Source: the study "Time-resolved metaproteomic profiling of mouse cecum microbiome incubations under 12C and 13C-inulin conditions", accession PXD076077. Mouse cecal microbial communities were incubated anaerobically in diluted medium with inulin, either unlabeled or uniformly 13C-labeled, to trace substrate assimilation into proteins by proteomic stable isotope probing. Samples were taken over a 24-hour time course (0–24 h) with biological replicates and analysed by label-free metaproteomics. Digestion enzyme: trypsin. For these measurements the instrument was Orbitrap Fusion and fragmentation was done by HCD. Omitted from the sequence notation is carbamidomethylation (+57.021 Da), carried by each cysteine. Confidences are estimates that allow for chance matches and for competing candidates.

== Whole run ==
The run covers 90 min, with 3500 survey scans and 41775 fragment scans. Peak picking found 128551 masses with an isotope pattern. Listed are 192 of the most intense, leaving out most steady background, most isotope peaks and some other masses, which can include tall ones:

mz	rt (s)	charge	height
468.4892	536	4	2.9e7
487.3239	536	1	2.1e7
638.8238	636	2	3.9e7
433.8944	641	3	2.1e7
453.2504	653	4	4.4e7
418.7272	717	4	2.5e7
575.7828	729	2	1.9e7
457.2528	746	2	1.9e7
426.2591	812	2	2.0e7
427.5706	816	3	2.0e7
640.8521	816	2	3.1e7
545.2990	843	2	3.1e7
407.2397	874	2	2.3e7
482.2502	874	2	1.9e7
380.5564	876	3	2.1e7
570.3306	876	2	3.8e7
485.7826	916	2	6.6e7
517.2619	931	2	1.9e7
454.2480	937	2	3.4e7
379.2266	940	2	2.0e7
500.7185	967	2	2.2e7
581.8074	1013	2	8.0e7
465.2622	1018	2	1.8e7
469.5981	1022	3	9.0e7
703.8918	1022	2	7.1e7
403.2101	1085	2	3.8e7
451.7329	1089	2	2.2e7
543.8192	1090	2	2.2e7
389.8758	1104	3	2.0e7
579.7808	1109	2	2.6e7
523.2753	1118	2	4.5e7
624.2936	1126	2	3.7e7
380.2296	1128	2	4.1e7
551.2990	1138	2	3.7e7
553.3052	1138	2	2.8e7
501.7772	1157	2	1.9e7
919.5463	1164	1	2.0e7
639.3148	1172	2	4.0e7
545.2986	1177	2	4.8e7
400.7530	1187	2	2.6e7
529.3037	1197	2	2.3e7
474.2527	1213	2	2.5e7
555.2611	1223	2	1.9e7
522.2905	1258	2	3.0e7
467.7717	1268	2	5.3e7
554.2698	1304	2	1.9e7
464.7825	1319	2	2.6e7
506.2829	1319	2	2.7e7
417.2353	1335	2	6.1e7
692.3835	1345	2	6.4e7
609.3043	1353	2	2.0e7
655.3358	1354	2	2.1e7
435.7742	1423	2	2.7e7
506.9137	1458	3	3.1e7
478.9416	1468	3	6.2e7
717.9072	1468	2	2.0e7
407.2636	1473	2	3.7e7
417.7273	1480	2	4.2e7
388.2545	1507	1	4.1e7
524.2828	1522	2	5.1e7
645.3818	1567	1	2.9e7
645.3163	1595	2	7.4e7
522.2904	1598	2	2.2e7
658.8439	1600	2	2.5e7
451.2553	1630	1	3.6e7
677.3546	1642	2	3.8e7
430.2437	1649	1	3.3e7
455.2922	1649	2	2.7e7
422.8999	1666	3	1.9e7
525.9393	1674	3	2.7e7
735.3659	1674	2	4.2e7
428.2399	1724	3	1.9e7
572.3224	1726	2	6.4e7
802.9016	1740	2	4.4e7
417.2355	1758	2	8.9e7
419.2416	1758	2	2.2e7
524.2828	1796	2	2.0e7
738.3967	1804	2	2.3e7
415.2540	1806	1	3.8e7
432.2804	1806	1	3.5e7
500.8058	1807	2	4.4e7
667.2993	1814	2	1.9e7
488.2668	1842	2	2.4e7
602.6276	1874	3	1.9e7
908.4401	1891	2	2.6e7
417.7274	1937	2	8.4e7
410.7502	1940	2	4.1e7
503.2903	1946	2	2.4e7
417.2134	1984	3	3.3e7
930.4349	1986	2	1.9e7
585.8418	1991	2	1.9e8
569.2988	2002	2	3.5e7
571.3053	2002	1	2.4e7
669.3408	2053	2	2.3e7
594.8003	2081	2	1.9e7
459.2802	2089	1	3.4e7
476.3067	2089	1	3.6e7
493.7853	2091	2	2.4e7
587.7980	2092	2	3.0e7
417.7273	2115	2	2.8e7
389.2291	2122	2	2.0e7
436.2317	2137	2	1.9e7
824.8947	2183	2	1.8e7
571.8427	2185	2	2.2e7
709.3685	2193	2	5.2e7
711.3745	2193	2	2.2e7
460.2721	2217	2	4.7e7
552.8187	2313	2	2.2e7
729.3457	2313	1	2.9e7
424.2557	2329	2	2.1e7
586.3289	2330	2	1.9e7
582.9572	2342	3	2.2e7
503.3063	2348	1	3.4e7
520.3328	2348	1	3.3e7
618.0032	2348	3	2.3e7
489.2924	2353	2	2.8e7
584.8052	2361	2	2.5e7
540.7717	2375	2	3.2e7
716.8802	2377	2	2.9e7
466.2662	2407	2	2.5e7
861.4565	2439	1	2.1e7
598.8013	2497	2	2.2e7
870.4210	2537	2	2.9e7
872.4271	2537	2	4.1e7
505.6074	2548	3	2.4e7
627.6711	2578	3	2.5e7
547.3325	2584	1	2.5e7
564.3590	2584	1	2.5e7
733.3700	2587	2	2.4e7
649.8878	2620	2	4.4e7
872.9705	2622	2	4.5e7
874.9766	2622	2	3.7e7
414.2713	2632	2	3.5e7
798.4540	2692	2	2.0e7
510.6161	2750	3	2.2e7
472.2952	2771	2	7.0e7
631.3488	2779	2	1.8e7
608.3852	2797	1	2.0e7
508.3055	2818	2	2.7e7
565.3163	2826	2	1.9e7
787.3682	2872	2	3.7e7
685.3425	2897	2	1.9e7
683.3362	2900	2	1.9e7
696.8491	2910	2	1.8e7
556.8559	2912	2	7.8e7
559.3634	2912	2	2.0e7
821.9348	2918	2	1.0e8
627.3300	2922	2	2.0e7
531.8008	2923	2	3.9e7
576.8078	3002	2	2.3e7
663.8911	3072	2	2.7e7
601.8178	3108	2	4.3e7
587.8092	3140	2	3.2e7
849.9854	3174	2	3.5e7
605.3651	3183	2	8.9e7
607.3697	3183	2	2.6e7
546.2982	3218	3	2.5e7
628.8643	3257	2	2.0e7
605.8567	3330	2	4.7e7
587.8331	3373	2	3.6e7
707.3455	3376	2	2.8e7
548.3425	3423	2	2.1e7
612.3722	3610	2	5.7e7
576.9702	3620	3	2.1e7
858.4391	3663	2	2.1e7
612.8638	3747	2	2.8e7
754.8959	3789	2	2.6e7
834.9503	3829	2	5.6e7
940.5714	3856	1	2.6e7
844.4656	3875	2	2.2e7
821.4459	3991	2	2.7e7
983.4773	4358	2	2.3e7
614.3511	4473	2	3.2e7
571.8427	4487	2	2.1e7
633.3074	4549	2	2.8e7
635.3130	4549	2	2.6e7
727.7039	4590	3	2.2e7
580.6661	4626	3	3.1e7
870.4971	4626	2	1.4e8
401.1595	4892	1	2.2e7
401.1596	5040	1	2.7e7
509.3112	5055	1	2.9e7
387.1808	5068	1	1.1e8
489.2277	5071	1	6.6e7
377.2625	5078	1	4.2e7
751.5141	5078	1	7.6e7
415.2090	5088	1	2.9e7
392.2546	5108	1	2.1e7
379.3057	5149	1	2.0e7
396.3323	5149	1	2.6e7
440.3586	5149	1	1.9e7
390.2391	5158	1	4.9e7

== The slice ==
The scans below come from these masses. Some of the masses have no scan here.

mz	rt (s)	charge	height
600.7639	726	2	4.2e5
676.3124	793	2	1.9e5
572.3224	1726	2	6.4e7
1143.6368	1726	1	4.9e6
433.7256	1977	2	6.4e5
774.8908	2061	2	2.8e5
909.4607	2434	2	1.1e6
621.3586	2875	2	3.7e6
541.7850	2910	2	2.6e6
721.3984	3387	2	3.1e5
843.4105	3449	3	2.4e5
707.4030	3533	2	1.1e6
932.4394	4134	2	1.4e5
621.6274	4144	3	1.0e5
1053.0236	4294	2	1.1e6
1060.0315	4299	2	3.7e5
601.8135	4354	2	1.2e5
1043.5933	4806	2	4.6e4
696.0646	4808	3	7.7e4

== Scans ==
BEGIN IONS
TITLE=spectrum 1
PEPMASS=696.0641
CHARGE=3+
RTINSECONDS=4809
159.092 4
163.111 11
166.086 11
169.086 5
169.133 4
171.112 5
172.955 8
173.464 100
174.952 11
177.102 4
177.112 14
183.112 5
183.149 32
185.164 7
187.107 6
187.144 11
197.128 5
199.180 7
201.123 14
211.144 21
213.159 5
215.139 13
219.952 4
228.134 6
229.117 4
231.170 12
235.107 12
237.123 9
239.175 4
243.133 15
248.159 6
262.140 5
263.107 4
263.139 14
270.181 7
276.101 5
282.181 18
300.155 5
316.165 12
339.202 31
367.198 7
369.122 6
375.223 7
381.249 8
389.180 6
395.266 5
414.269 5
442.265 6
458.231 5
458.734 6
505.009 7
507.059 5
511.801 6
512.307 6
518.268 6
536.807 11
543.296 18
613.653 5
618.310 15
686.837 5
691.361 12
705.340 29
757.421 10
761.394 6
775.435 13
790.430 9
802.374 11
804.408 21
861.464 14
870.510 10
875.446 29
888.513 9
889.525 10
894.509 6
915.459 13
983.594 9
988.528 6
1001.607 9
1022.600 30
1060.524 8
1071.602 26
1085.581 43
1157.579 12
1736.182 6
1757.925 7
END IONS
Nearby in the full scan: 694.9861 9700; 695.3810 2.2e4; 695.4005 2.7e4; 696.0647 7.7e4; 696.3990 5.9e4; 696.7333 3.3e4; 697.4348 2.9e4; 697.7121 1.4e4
Explained peaks: y2 +DK at 262.14, y3 +I at 375.22, y6 +GAD at 618.31, y7 +S at 705.34, y8 +V at 804.41, y9 +A at 875.45, y10 +I at 988.53, y11 +P at 1085.58, y11²⁺ at 543.30, b2 +FS at 235.11, b8 at 775.44, b9 +L at 888.51, b10 +L at 1001.61, b3-H2O at 316.17, b8-H2O at 757.42, b9-H2O at 870.51, b10-H2O at 983.59, int. AVG at 228.13, int. VGL at 270.18, int. PIA at 282.18, int. ADI at 300.16, int. GLLP at 381.25, int. LPIA at 395.27
Candidate: FSVLTAVGLLPIAVSGADIDK (0.99)

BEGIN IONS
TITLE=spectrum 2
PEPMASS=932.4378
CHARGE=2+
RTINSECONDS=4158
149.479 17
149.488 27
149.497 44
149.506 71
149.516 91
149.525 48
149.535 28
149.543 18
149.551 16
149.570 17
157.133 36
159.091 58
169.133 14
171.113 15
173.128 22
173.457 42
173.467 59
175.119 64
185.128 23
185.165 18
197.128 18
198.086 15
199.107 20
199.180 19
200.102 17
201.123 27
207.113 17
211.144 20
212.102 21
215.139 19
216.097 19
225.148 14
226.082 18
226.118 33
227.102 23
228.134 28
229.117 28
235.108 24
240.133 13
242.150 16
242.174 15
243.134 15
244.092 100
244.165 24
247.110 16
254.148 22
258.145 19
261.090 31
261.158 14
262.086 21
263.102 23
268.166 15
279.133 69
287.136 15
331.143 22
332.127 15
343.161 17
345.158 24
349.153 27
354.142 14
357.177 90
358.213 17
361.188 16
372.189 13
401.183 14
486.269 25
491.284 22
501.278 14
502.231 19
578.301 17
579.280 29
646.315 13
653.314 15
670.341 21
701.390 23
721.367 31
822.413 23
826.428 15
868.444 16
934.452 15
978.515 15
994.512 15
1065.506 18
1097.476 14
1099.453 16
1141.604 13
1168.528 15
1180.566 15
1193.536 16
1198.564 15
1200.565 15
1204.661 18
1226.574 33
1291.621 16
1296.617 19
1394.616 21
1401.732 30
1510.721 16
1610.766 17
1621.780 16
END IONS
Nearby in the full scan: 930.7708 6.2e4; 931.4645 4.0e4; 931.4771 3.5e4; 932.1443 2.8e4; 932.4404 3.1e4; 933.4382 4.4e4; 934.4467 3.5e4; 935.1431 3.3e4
Explained peaks: none
Candidate: unassigned

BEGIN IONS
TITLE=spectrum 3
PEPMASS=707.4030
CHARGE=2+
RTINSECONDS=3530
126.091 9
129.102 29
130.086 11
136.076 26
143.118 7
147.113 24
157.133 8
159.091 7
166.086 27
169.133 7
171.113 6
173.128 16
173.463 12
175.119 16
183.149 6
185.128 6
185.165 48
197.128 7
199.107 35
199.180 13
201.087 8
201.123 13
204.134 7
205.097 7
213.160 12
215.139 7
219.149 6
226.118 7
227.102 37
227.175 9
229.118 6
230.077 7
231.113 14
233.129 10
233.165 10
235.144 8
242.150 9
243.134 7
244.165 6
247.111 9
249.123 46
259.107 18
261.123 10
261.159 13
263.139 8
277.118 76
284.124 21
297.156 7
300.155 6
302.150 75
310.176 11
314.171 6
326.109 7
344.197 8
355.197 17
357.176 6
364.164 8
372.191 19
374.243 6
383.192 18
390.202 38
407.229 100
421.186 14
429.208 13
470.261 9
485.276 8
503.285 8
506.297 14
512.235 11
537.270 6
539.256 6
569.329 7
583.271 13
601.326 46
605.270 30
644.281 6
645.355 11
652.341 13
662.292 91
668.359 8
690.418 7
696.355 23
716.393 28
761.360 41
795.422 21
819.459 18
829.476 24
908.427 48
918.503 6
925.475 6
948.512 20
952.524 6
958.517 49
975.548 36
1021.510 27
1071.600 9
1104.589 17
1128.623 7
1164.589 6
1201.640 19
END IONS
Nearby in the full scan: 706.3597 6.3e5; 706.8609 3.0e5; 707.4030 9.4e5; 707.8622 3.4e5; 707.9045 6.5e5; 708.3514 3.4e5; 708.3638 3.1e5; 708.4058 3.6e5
Explained peaks: y1 +K at 147.11, y2 +Y at 310.18, y3 +P at 407.23, y4 +V at 506.30, y6 +AL at 690.42, y7 +E at 819.46, y9 +GV at 975.55, y10 +E at 1104.59, y11 +P at 1201.64, y11²⁺ at 601.33, b2 +LV at 213.16, b8 at 795.42, y1-H2O at 129.10, y1-NH3 at 130.09, y3-NH3 at 390.20, y9-NH3 at 958.52, a2 at 185.17, int. PEG at 284.12, int. VEA at 300.16, int. EAL at 314.17, int. GVEA at 357.18, int. VPEG at 383.19, int. PEGVE at 512.24, int. PEGVEA at 583.27, Imm-Y at 136.08
Candidate: LVPEGVEALVPYK (0.99)
Probable co-eluting peptide: EFIIFVGPSGCGK (2+, m/z 705.86): y2 at 204.13, b2 at 277.12, y3 at 364.16, y4 at 421.19, b4 at 503.29, y6 at 605.27, y7 at 662.29, y8 at 761.36, y9 at 908.43, y10 at 1021.51

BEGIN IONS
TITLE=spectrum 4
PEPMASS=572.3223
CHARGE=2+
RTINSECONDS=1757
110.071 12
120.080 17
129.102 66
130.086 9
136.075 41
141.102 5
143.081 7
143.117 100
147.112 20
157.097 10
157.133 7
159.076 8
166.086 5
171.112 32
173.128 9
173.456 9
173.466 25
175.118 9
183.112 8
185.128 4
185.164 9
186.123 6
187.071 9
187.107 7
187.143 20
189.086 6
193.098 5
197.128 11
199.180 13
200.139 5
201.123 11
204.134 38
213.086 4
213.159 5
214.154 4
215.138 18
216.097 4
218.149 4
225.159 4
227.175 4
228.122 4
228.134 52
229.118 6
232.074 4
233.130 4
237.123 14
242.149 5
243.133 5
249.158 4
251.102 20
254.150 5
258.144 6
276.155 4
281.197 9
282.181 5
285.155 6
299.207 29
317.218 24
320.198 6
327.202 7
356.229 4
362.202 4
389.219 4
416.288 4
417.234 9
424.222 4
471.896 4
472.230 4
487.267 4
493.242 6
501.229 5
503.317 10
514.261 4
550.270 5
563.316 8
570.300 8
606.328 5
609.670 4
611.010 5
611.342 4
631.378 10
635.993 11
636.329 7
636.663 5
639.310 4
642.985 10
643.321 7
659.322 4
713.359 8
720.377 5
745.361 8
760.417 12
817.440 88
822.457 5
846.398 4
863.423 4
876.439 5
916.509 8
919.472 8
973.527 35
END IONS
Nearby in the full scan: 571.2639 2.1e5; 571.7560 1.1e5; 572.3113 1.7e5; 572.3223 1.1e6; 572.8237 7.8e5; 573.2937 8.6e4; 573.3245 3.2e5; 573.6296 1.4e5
Explained peaks: y1 +K at 147.11, y2 +G at 204.13, y3 +I at 317.22, y4 +V at 416.29, y5 +S at 503.32, y6 +Q at 631.38, y7 +E at 760.42, y8 +G at 817.44, y9 +V at 916.51, y10 +G at 973.53, y10²⁺ at 487.27, b2 +GL at 171.11, b3 +G at 228.13, b4 +V at 327.20, y1-H2O at 129.10, y1-NH3 at 130.09, y2-H2O at 186.12, y2-NH3 at 187.11, y3-H2O at 299.21, a2 at 143.12, a3 at 200.14, parent-H2O²⁺ at 563.32, int. GV at 157.10, int. GE-CO at 159.08, int. VI-CO at 185.16, int. GE at 187.07, int. VI at 213.16, int. QS at 216.10
Candidate: GLGVGEQSVIGK (0.99)
Probable co-eluting peptide: DYQELMNTK (2+, m/z 571.26): y3 at 362.20, y4 at 493.24, y5 at 606.33, y7 at 863.42

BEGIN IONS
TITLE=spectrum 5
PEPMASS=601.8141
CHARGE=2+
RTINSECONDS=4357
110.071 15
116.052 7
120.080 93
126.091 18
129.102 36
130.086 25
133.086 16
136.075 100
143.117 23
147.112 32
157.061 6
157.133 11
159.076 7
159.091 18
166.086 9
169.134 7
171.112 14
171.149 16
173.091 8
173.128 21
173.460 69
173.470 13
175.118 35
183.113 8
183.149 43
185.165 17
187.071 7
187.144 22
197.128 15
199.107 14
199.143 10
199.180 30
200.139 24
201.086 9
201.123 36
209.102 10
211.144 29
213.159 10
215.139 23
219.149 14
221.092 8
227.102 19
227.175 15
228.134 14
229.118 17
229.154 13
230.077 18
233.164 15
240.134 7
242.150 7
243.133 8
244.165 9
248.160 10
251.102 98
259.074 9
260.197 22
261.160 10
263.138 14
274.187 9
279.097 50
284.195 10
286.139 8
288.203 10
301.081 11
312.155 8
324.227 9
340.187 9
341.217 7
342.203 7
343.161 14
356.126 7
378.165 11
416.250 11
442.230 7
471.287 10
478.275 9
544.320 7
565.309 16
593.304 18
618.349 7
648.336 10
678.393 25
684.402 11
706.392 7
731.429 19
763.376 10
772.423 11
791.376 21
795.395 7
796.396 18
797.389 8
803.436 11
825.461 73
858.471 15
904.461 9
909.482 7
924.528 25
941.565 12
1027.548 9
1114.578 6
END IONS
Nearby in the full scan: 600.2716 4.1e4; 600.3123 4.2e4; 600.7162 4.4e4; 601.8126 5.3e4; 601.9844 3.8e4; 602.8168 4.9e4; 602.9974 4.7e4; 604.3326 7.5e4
Explained peaks: y1 +R at 175.12, y2 +L at 288.20, y4 +NY at 565.31, y5 +L at 678.39, y6 +F at 825.46, y7 +V at 924.53, b2 +DY at 279.10, b3 +V at 378.17, a2 at 251.10, parent-NH3²⁺ at 593.30, Imm-F at 120.08, Imm-Y at 136.08
Candidate: DYVFLNYLR (0.99)

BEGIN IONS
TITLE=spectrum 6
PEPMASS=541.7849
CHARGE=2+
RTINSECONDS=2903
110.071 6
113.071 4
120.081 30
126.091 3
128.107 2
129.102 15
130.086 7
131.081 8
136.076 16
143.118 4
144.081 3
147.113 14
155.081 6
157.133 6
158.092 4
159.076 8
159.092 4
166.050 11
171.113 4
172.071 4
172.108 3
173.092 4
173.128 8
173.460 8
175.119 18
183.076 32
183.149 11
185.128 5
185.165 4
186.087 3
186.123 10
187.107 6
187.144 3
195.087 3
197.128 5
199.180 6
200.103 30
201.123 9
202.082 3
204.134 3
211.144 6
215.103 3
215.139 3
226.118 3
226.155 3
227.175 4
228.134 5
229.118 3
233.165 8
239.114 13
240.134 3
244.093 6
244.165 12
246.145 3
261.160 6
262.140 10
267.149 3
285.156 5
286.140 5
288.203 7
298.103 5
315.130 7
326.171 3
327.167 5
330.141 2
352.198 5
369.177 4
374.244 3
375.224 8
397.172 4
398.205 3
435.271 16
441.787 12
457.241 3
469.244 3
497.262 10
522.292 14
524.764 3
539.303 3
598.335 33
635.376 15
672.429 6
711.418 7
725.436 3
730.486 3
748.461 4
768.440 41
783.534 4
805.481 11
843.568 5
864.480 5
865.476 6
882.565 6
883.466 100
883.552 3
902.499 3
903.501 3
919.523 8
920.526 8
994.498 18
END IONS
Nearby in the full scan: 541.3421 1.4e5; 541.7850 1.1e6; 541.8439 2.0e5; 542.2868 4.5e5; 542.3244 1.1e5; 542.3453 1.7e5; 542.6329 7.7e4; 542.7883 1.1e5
Explained peaks: y1 +R at 175.12, y2 +L at 288.20, y3 +F at 435.27, y4 +Y at 598.34, y5 +L at 711.42, y6 +G at 768.44, y7 +D at 883.47, b2 +AQ at 200.10, b3 +D at 315.13, y1-NH3 at 158.09, y8-NH3 at 994.50, y8-H2O²⁺ at 497.26, b2-NH3 at 183.08, b3-NH3 at 298.10, a2 at 172.11, int. GL-CO at 143.12, int. GL at 171.11, int. FL-CO at 233.17, int. QD at 244.09, int. FL at 261.16, int. DGL at 286.14, Imm-F at 120.08, Imm-Y at 136.08
Candidate: AQDGLYFLR (0.99)

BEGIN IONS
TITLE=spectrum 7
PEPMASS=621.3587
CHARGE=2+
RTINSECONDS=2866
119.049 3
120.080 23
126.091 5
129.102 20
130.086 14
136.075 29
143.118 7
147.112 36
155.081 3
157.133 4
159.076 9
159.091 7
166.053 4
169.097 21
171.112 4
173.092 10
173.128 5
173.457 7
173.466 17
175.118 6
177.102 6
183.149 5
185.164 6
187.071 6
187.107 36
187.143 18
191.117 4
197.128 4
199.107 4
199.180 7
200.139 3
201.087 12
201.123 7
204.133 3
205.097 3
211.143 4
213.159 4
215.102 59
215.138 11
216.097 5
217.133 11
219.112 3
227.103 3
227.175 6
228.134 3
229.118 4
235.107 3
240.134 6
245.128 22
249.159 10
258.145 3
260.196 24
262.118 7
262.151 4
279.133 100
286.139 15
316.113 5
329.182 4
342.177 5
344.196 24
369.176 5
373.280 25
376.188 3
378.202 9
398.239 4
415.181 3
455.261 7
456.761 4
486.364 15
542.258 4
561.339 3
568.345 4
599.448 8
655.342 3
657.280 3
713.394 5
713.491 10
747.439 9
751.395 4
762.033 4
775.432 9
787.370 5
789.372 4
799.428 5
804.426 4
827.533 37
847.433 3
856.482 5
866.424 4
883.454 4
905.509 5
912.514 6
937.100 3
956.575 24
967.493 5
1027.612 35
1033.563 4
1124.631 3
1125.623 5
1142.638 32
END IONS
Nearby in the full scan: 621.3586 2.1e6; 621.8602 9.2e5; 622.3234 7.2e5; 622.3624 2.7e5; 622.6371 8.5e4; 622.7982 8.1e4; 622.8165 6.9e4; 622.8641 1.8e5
Explained peaks: y1 +K at 147.11, y7 at 827.53, y8 +E at 956.58, y9 +A at 1027.61, y10 +D at 1142.64, b2 +VD at 215.10, b3 +A at 286.14, b4 +E at 415.18, b6 +QN at 657.28, b8 +LL at 883.45, y1-H2O at 129.10, y1-NH3 at 130.09, y10-H2O at 1124.63, y10-NH3 at 1125.62, b8-NH3 at 866.42, a2 at 187.11, a3 at 258.15, int. DAE at 316.11
Candidate: VDAEQNLLLVK (0.95)

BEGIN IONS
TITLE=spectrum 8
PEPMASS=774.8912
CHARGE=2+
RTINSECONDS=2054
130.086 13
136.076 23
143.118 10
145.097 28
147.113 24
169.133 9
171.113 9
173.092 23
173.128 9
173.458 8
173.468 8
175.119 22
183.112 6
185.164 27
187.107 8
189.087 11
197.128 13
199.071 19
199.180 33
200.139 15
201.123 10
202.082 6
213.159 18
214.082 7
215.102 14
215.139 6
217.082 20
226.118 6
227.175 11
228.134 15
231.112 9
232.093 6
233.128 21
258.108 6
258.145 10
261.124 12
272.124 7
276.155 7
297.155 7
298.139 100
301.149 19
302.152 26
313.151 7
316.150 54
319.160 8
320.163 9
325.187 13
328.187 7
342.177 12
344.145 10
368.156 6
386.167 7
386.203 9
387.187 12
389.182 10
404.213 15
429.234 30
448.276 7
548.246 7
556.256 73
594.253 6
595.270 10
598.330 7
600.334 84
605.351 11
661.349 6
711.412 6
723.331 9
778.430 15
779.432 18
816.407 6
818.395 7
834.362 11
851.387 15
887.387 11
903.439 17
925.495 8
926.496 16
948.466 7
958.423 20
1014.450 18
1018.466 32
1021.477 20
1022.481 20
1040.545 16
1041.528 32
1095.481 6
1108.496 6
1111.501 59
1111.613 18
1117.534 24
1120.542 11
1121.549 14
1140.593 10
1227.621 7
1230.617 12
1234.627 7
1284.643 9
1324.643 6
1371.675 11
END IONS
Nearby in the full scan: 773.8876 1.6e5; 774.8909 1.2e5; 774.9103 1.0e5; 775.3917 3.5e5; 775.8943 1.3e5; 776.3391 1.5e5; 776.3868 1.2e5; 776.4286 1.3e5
Explained peaks: y1 +K at 147.11, y2 +E at 276.16, y3 +Q at 404.21, y5 +PV at 600.33, y7 +TD at 816.41, y8 +S at 903.44, y9 +D at 1018.47, y10 +V at 1117.53, y11 +L at 1230.62, b2 +DT at 217.08, b3 +V at 316.15, b4 +L at 429.23, y1-NH3 at 130.09, y2-H2O at 258.15, y3-H2O at 386.20, y3-NH3 at 387.19, b2-H2O at 199.07, b3-H2O at 298.14, a2 at 189.09, int. PVQ at 325.19, int. LVD at 328.19
Candidate: DTVLVDSTDPVQEK isolated at M+3 (0.99)

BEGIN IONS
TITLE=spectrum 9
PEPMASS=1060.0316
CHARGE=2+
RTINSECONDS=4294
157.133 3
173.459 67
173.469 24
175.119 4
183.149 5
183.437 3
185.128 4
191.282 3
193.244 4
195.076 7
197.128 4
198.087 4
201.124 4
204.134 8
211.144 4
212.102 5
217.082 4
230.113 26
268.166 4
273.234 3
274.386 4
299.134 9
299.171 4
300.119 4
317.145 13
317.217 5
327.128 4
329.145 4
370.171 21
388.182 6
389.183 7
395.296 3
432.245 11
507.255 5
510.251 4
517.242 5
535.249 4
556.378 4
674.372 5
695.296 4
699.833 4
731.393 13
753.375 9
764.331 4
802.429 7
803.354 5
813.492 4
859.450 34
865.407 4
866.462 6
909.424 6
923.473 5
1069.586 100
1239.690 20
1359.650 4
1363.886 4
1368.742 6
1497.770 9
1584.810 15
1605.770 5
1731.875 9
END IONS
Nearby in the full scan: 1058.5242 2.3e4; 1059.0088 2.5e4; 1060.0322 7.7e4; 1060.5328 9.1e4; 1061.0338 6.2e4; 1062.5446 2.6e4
Explained peaks: none
Candidate: unassigned

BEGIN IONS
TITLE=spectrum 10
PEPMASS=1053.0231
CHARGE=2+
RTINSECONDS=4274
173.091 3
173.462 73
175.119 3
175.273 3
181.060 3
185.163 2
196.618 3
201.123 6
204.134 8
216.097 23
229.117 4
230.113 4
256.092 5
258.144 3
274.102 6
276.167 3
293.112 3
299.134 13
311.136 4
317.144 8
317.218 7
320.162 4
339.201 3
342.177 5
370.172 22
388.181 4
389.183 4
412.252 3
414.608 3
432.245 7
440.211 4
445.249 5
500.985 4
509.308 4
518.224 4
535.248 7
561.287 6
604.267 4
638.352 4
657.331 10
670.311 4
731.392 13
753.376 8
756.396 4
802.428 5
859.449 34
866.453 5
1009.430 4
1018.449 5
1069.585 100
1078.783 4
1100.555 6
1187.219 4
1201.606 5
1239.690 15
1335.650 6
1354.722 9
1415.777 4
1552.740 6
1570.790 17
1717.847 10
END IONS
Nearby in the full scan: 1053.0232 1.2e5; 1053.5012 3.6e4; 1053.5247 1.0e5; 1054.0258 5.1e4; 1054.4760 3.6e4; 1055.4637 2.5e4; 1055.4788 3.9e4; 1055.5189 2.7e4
Explained peaks: y2 +GK at 204.13, y3 +L at 317.22, y4 +D at 432.25, y5 +E at 561.29, y7 +GL at 731.39, y8 +A at 802.43, y9 +G at 859.45, y11 +PI at 1069.59, y13 +GL at 1239.69, y14 +D at 1354.72, y16 +SE at 1570.79, y17 +F at 1717.85, b2 +TQ at 230.11, b3 +S at 317.14, b4 +A at 388.18, b5 +F at 535.25, b3-H2O at 299.13, b4-H2O at 370.17, b5-NH3 at 518.22, b6-H2O at 604.27, b10-H2O at 1018.45, int. DL-CO at 201.12, int. QS at 216.10, int. DL at 229.12, int. PIGA at 339.20, int. PIGAGL at 509.31
Candidate: TQSAFSEDGLPIGAGLEDLGK (0.75) / SQTAFSEDGLPIGAGLEDLGK (0.10)

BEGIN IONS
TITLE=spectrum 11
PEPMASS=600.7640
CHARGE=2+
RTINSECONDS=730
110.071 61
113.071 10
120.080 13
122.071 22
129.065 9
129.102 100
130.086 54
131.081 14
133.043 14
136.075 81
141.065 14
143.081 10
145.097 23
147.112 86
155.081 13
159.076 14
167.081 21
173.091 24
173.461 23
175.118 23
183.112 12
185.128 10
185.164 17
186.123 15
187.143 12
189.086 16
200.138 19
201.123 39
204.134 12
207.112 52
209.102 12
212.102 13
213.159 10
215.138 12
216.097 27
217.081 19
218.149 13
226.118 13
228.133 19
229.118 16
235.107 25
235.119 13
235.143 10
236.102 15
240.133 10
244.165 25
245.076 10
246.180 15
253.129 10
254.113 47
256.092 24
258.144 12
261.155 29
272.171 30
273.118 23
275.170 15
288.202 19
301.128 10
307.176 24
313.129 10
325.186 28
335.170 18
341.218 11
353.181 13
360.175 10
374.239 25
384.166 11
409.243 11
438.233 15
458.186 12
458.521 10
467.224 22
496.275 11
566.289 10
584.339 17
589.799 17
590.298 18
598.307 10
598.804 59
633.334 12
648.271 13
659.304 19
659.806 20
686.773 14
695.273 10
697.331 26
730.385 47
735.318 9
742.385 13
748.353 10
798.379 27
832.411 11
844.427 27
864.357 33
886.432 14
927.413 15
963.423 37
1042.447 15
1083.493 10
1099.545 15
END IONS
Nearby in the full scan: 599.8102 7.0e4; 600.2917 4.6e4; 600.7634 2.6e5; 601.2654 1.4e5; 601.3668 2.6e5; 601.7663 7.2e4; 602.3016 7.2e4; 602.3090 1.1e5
Explained peaks: y1 +K at 147.11, y2 +A at 218.15, y3 +G at 275.17, y4 +Y at 438.23, y5 +Q at 566.29, y6 +M at 697.33, y7 +T at 798.38, y8 +E at 927.41, y9 +D at 1042.45, b2 +GT at 159.08, y1-H2O at 129.10, y1-NH3 at 130.09, y2-H2O at 200.14, y2-NH3 at 201.12, y3-NH3 at 258.14, b2-H2O at 141.07, b3-H2O at 256.09, a2 at 131.08, Imm-Y at 136.08
Candidate: GTDETMQYGAK (0.99)

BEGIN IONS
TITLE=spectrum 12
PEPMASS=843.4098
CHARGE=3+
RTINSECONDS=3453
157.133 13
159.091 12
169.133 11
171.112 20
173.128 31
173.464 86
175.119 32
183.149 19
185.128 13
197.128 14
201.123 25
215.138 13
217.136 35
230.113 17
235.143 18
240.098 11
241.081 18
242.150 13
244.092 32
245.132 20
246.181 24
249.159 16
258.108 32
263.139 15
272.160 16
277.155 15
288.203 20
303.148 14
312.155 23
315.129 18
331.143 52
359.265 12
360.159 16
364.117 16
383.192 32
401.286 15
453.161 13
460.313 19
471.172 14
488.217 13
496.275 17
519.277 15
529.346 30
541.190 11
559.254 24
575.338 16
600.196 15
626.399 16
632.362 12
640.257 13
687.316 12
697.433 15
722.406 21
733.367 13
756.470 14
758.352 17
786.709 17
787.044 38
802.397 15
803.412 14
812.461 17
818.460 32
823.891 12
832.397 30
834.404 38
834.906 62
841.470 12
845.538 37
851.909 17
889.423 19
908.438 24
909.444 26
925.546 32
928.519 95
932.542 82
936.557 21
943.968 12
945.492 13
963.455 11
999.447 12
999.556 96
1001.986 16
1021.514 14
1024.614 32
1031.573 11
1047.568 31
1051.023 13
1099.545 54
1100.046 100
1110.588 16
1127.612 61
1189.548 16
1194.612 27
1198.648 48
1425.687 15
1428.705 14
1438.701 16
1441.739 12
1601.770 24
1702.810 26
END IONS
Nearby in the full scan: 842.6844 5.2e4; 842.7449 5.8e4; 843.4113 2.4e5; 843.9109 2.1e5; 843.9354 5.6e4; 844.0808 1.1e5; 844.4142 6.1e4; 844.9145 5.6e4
Explained peaks: y4 at 519.28, y5 +I at 632.36, y7 +SV at 818.46, y9 +NV at 1031.57, y12 +DEY at 1438.70, y13 +Y at 1601.77, y14 +T at 1702.81, y14²⁺ at 851.91, y16²⁺ +AI at 943.97, y18²⁺ +VD at 1051.02, y19²⁺ +P at 1099.55, y19³⁺ at 733.37, y20³⁺ +C at 786.71, b2 +VA at 171.11, b3 +C at 331.14, b9-H2O at 909.44, a3 at 303.15, y20³⁺ 13C at 787.04, y19²⁺ 13C at 1100.05
Candidate: VACPVDAITYDEYNVSVIDKEK (0.99)
Probable co-eluting peptide: QLDQAMAGDNIGALLR (2+, m/z 843.44): y1 at 175.12, b2 at 242.15, y2 at 288.20, y3 at 401.29, y5 at 529.35, b6 at 687.32, y7 at 756.47, b7 at 758.35, y9 at 928.52, y10 at 999.56

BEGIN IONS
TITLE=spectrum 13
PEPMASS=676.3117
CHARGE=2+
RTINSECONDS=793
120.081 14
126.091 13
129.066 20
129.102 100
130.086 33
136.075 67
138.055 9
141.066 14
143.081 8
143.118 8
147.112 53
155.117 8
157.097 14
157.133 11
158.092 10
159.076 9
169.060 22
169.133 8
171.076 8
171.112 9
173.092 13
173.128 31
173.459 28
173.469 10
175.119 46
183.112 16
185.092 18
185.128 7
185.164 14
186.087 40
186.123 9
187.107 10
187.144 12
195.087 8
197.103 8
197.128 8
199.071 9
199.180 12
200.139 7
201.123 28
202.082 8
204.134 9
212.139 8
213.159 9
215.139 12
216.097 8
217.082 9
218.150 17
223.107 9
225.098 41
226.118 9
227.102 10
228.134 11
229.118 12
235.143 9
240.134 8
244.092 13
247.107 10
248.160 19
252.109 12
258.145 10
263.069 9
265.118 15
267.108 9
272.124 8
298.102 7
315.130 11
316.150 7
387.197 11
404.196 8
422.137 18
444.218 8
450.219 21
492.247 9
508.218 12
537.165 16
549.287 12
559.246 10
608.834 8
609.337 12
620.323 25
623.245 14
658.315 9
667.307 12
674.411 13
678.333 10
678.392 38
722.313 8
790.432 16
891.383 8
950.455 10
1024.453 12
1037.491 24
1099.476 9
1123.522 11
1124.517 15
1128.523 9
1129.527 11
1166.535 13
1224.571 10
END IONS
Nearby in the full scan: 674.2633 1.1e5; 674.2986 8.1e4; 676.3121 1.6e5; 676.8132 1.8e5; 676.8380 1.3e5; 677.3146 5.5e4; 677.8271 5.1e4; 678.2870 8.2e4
Explained peaks: y1 +K at 147.11, y2 +T at 248.16, y4 +SD at 450.22, y5 +V at 549.29, y6 +A at 620.32, y8 +GI at 790.43, y9 +C at 950.46, y10 +S at 1037.49, y11 +E at 1166.54, b2 +GQ at 186.09, b3 +E at 315.13, y1-H2O at 129.10, y1-NH3 at 130.09, b2-NH3 at 169.06, b3-NH3 at 298.10, a2 at 158.09, parent-H2O²⁺ at 667.31, int. AVS-H2O at 240.13, int. AVS at 258.15
Candidate: GQESCGIAVSDTK (0.99)

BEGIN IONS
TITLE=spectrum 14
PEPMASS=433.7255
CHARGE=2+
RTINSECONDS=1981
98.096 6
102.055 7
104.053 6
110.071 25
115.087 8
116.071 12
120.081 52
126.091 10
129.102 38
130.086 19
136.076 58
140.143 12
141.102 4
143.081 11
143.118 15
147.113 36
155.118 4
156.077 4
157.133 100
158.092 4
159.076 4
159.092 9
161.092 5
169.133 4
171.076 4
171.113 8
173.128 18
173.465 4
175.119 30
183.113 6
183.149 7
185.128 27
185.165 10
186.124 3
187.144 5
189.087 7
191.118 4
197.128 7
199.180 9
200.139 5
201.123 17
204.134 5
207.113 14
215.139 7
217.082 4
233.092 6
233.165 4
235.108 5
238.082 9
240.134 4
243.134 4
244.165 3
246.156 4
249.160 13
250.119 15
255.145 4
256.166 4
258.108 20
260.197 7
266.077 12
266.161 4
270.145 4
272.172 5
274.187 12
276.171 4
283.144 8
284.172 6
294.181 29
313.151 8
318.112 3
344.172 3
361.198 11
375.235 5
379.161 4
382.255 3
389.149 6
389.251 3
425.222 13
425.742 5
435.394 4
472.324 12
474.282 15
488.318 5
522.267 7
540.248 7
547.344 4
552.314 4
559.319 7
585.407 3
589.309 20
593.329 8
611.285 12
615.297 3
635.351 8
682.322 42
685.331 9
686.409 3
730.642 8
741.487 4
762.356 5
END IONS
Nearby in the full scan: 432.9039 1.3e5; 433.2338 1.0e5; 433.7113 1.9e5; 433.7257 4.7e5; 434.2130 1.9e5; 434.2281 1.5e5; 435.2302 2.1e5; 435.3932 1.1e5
Explained peaks: y1 +K at 147.11, y2 +F at 294.18, y3 +M at 425.22, y4 +D at 540.25, y5 +A at 611.29, y6 +A at 682.32, b2 +AL at 185.13, b3 +A at 256.17, y1-H2O at 129.10, y1-NH3 at 130.09, y2-H2O at 276.17, a2 at 157.13, int. AAD at 258.11, int. ADM at 318.11, int. AADM at 389.15, Imm-M at 104.05, Imm-F at 120.08
Candidate: ALAADMFK (0.99)

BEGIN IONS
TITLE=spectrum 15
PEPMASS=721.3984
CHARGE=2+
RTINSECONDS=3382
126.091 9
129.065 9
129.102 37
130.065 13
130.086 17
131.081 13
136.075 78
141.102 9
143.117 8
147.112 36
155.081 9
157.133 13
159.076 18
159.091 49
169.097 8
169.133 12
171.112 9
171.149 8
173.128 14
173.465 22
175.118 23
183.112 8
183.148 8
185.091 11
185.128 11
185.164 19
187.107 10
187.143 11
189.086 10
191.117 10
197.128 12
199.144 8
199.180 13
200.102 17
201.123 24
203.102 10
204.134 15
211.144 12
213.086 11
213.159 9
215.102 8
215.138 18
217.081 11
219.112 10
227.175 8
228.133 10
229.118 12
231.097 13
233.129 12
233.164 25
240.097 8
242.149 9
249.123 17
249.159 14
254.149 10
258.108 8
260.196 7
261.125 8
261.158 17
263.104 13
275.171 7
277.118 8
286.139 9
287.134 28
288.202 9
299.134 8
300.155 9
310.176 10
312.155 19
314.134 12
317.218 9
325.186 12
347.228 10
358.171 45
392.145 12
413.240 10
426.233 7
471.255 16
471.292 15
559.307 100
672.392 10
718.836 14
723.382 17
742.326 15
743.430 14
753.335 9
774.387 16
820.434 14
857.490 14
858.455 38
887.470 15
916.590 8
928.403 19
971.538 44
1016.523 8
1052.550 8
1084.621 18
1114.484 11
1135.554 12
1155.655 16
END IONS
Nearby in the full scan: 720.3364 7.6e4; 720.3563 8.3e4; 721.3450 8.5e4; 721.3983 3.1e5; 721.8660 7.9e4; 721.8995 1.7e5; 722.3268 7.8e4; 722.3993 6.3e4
Explained peaks: y1 +K at 147.11, y3 +TV at 347.23, y5 +PD at 559.31, y6 +I at 672.39, y7 +A at 743.43, y8 +D at 858.46, y9 +I at 971.54, y10 +L at 1084.62, y11 +A at 1155.66, b2 +SA at 159.08, b3 +Q at 287.13, b4 +A at 358.17, b5 +L at 471.26, y1-H2O at 129.10, y1-NH3 at 130.09, a2 at 131.08, int. IDA at 300.16, int. PDT at 314.13, int. ALID at 413.24
Candidate: SAQALIDAIPDTVK (0.99)

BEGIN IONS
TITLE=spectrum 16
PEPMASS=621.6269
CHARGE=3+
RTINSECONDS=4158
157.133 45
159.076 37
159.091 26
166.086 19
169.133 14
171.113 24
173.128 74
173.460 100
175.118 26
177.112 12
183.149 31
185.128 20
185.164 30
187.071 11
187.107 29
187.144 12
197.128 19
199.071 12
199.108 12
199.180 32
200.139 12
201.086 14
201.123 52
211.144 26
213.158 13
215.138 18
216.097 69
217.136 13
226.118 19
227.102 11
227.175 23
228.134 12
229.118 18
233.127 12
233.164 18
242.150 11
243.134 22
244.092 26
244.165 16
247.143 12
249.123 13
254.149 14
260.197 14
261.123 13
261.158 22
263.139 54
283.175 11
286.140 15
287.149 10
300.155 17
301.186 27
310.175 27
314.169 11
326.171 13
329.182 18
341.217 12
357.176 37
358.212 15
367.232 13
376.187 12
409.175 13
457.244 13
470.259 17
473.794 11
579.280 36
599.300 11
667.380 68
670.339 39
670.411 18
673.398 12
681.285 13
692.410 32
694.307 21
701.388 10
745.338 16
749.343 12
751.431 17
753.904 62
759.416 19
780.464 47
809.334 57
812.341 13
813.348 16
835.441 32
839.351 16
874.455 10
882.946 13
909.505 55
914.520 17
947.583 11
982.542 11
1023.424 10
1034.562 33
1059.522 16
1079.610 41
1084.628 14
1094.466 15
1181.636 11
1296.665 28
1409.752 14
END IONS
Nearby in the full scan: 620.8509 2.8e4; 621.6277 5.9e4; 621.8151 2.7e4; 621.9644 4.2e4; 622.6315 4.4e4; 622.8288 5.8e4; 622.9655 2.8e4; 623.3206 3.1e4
Explained peaks: y3 +M[Oxidation]DK at 409.18, y5 +GI at 579.28, y6 +D at 694.31, y7 +D at 809.33, y9 +DV at 1023.42, y10 +A at 1094.47, b2 +NE at 244.09, b3 +L at 357.18, b4 +I at 470.26, b5 +E at 599.30, b6 +A at 670.34, y14-NH3²⁺ at 745.34, a2 at 216.10, a3 at 329.18
Candidate: NELIEAVADVDDGIM[Oxidation]DK (0.99)

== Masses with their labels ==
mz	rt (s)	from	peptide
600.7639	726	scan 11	GTDETMQYGAK
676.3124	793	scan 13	GQESCGIAVSDTK
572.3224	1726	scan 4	GLGVGEQSVIGK
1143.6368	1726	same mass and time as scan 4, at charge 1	GLGVGEQSVIGK
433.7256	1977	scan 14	ALAADMFK
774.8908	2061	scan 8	DTVLVDSTDPVQEK isolated at M+3
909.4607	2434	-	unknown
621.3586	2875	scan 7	VDAEQNLLLVK
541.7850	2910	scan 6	AQDGLYFLR
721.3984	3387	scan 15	SAQALIDAIPDTVK
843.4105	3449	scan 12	VACPVDAITYDEYNVSVIDKEK
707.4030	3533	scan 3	LVPEGVEALVPYK
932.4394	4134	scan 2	unknown
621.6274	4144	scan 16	NELIEAVADVDDGIM[Oxidation]DK
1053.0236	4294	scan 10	TQSAFSEDGLPIGAGLEDLGK (uncertain)
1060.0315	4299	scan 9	unknown
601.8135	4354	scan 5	DYVFLNYLR
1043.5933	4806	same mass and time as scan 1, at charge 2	FSVLTAVGLLPIAVSGADIDK
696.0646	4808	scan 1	FSVLTAVGLLPIAVSGADIDK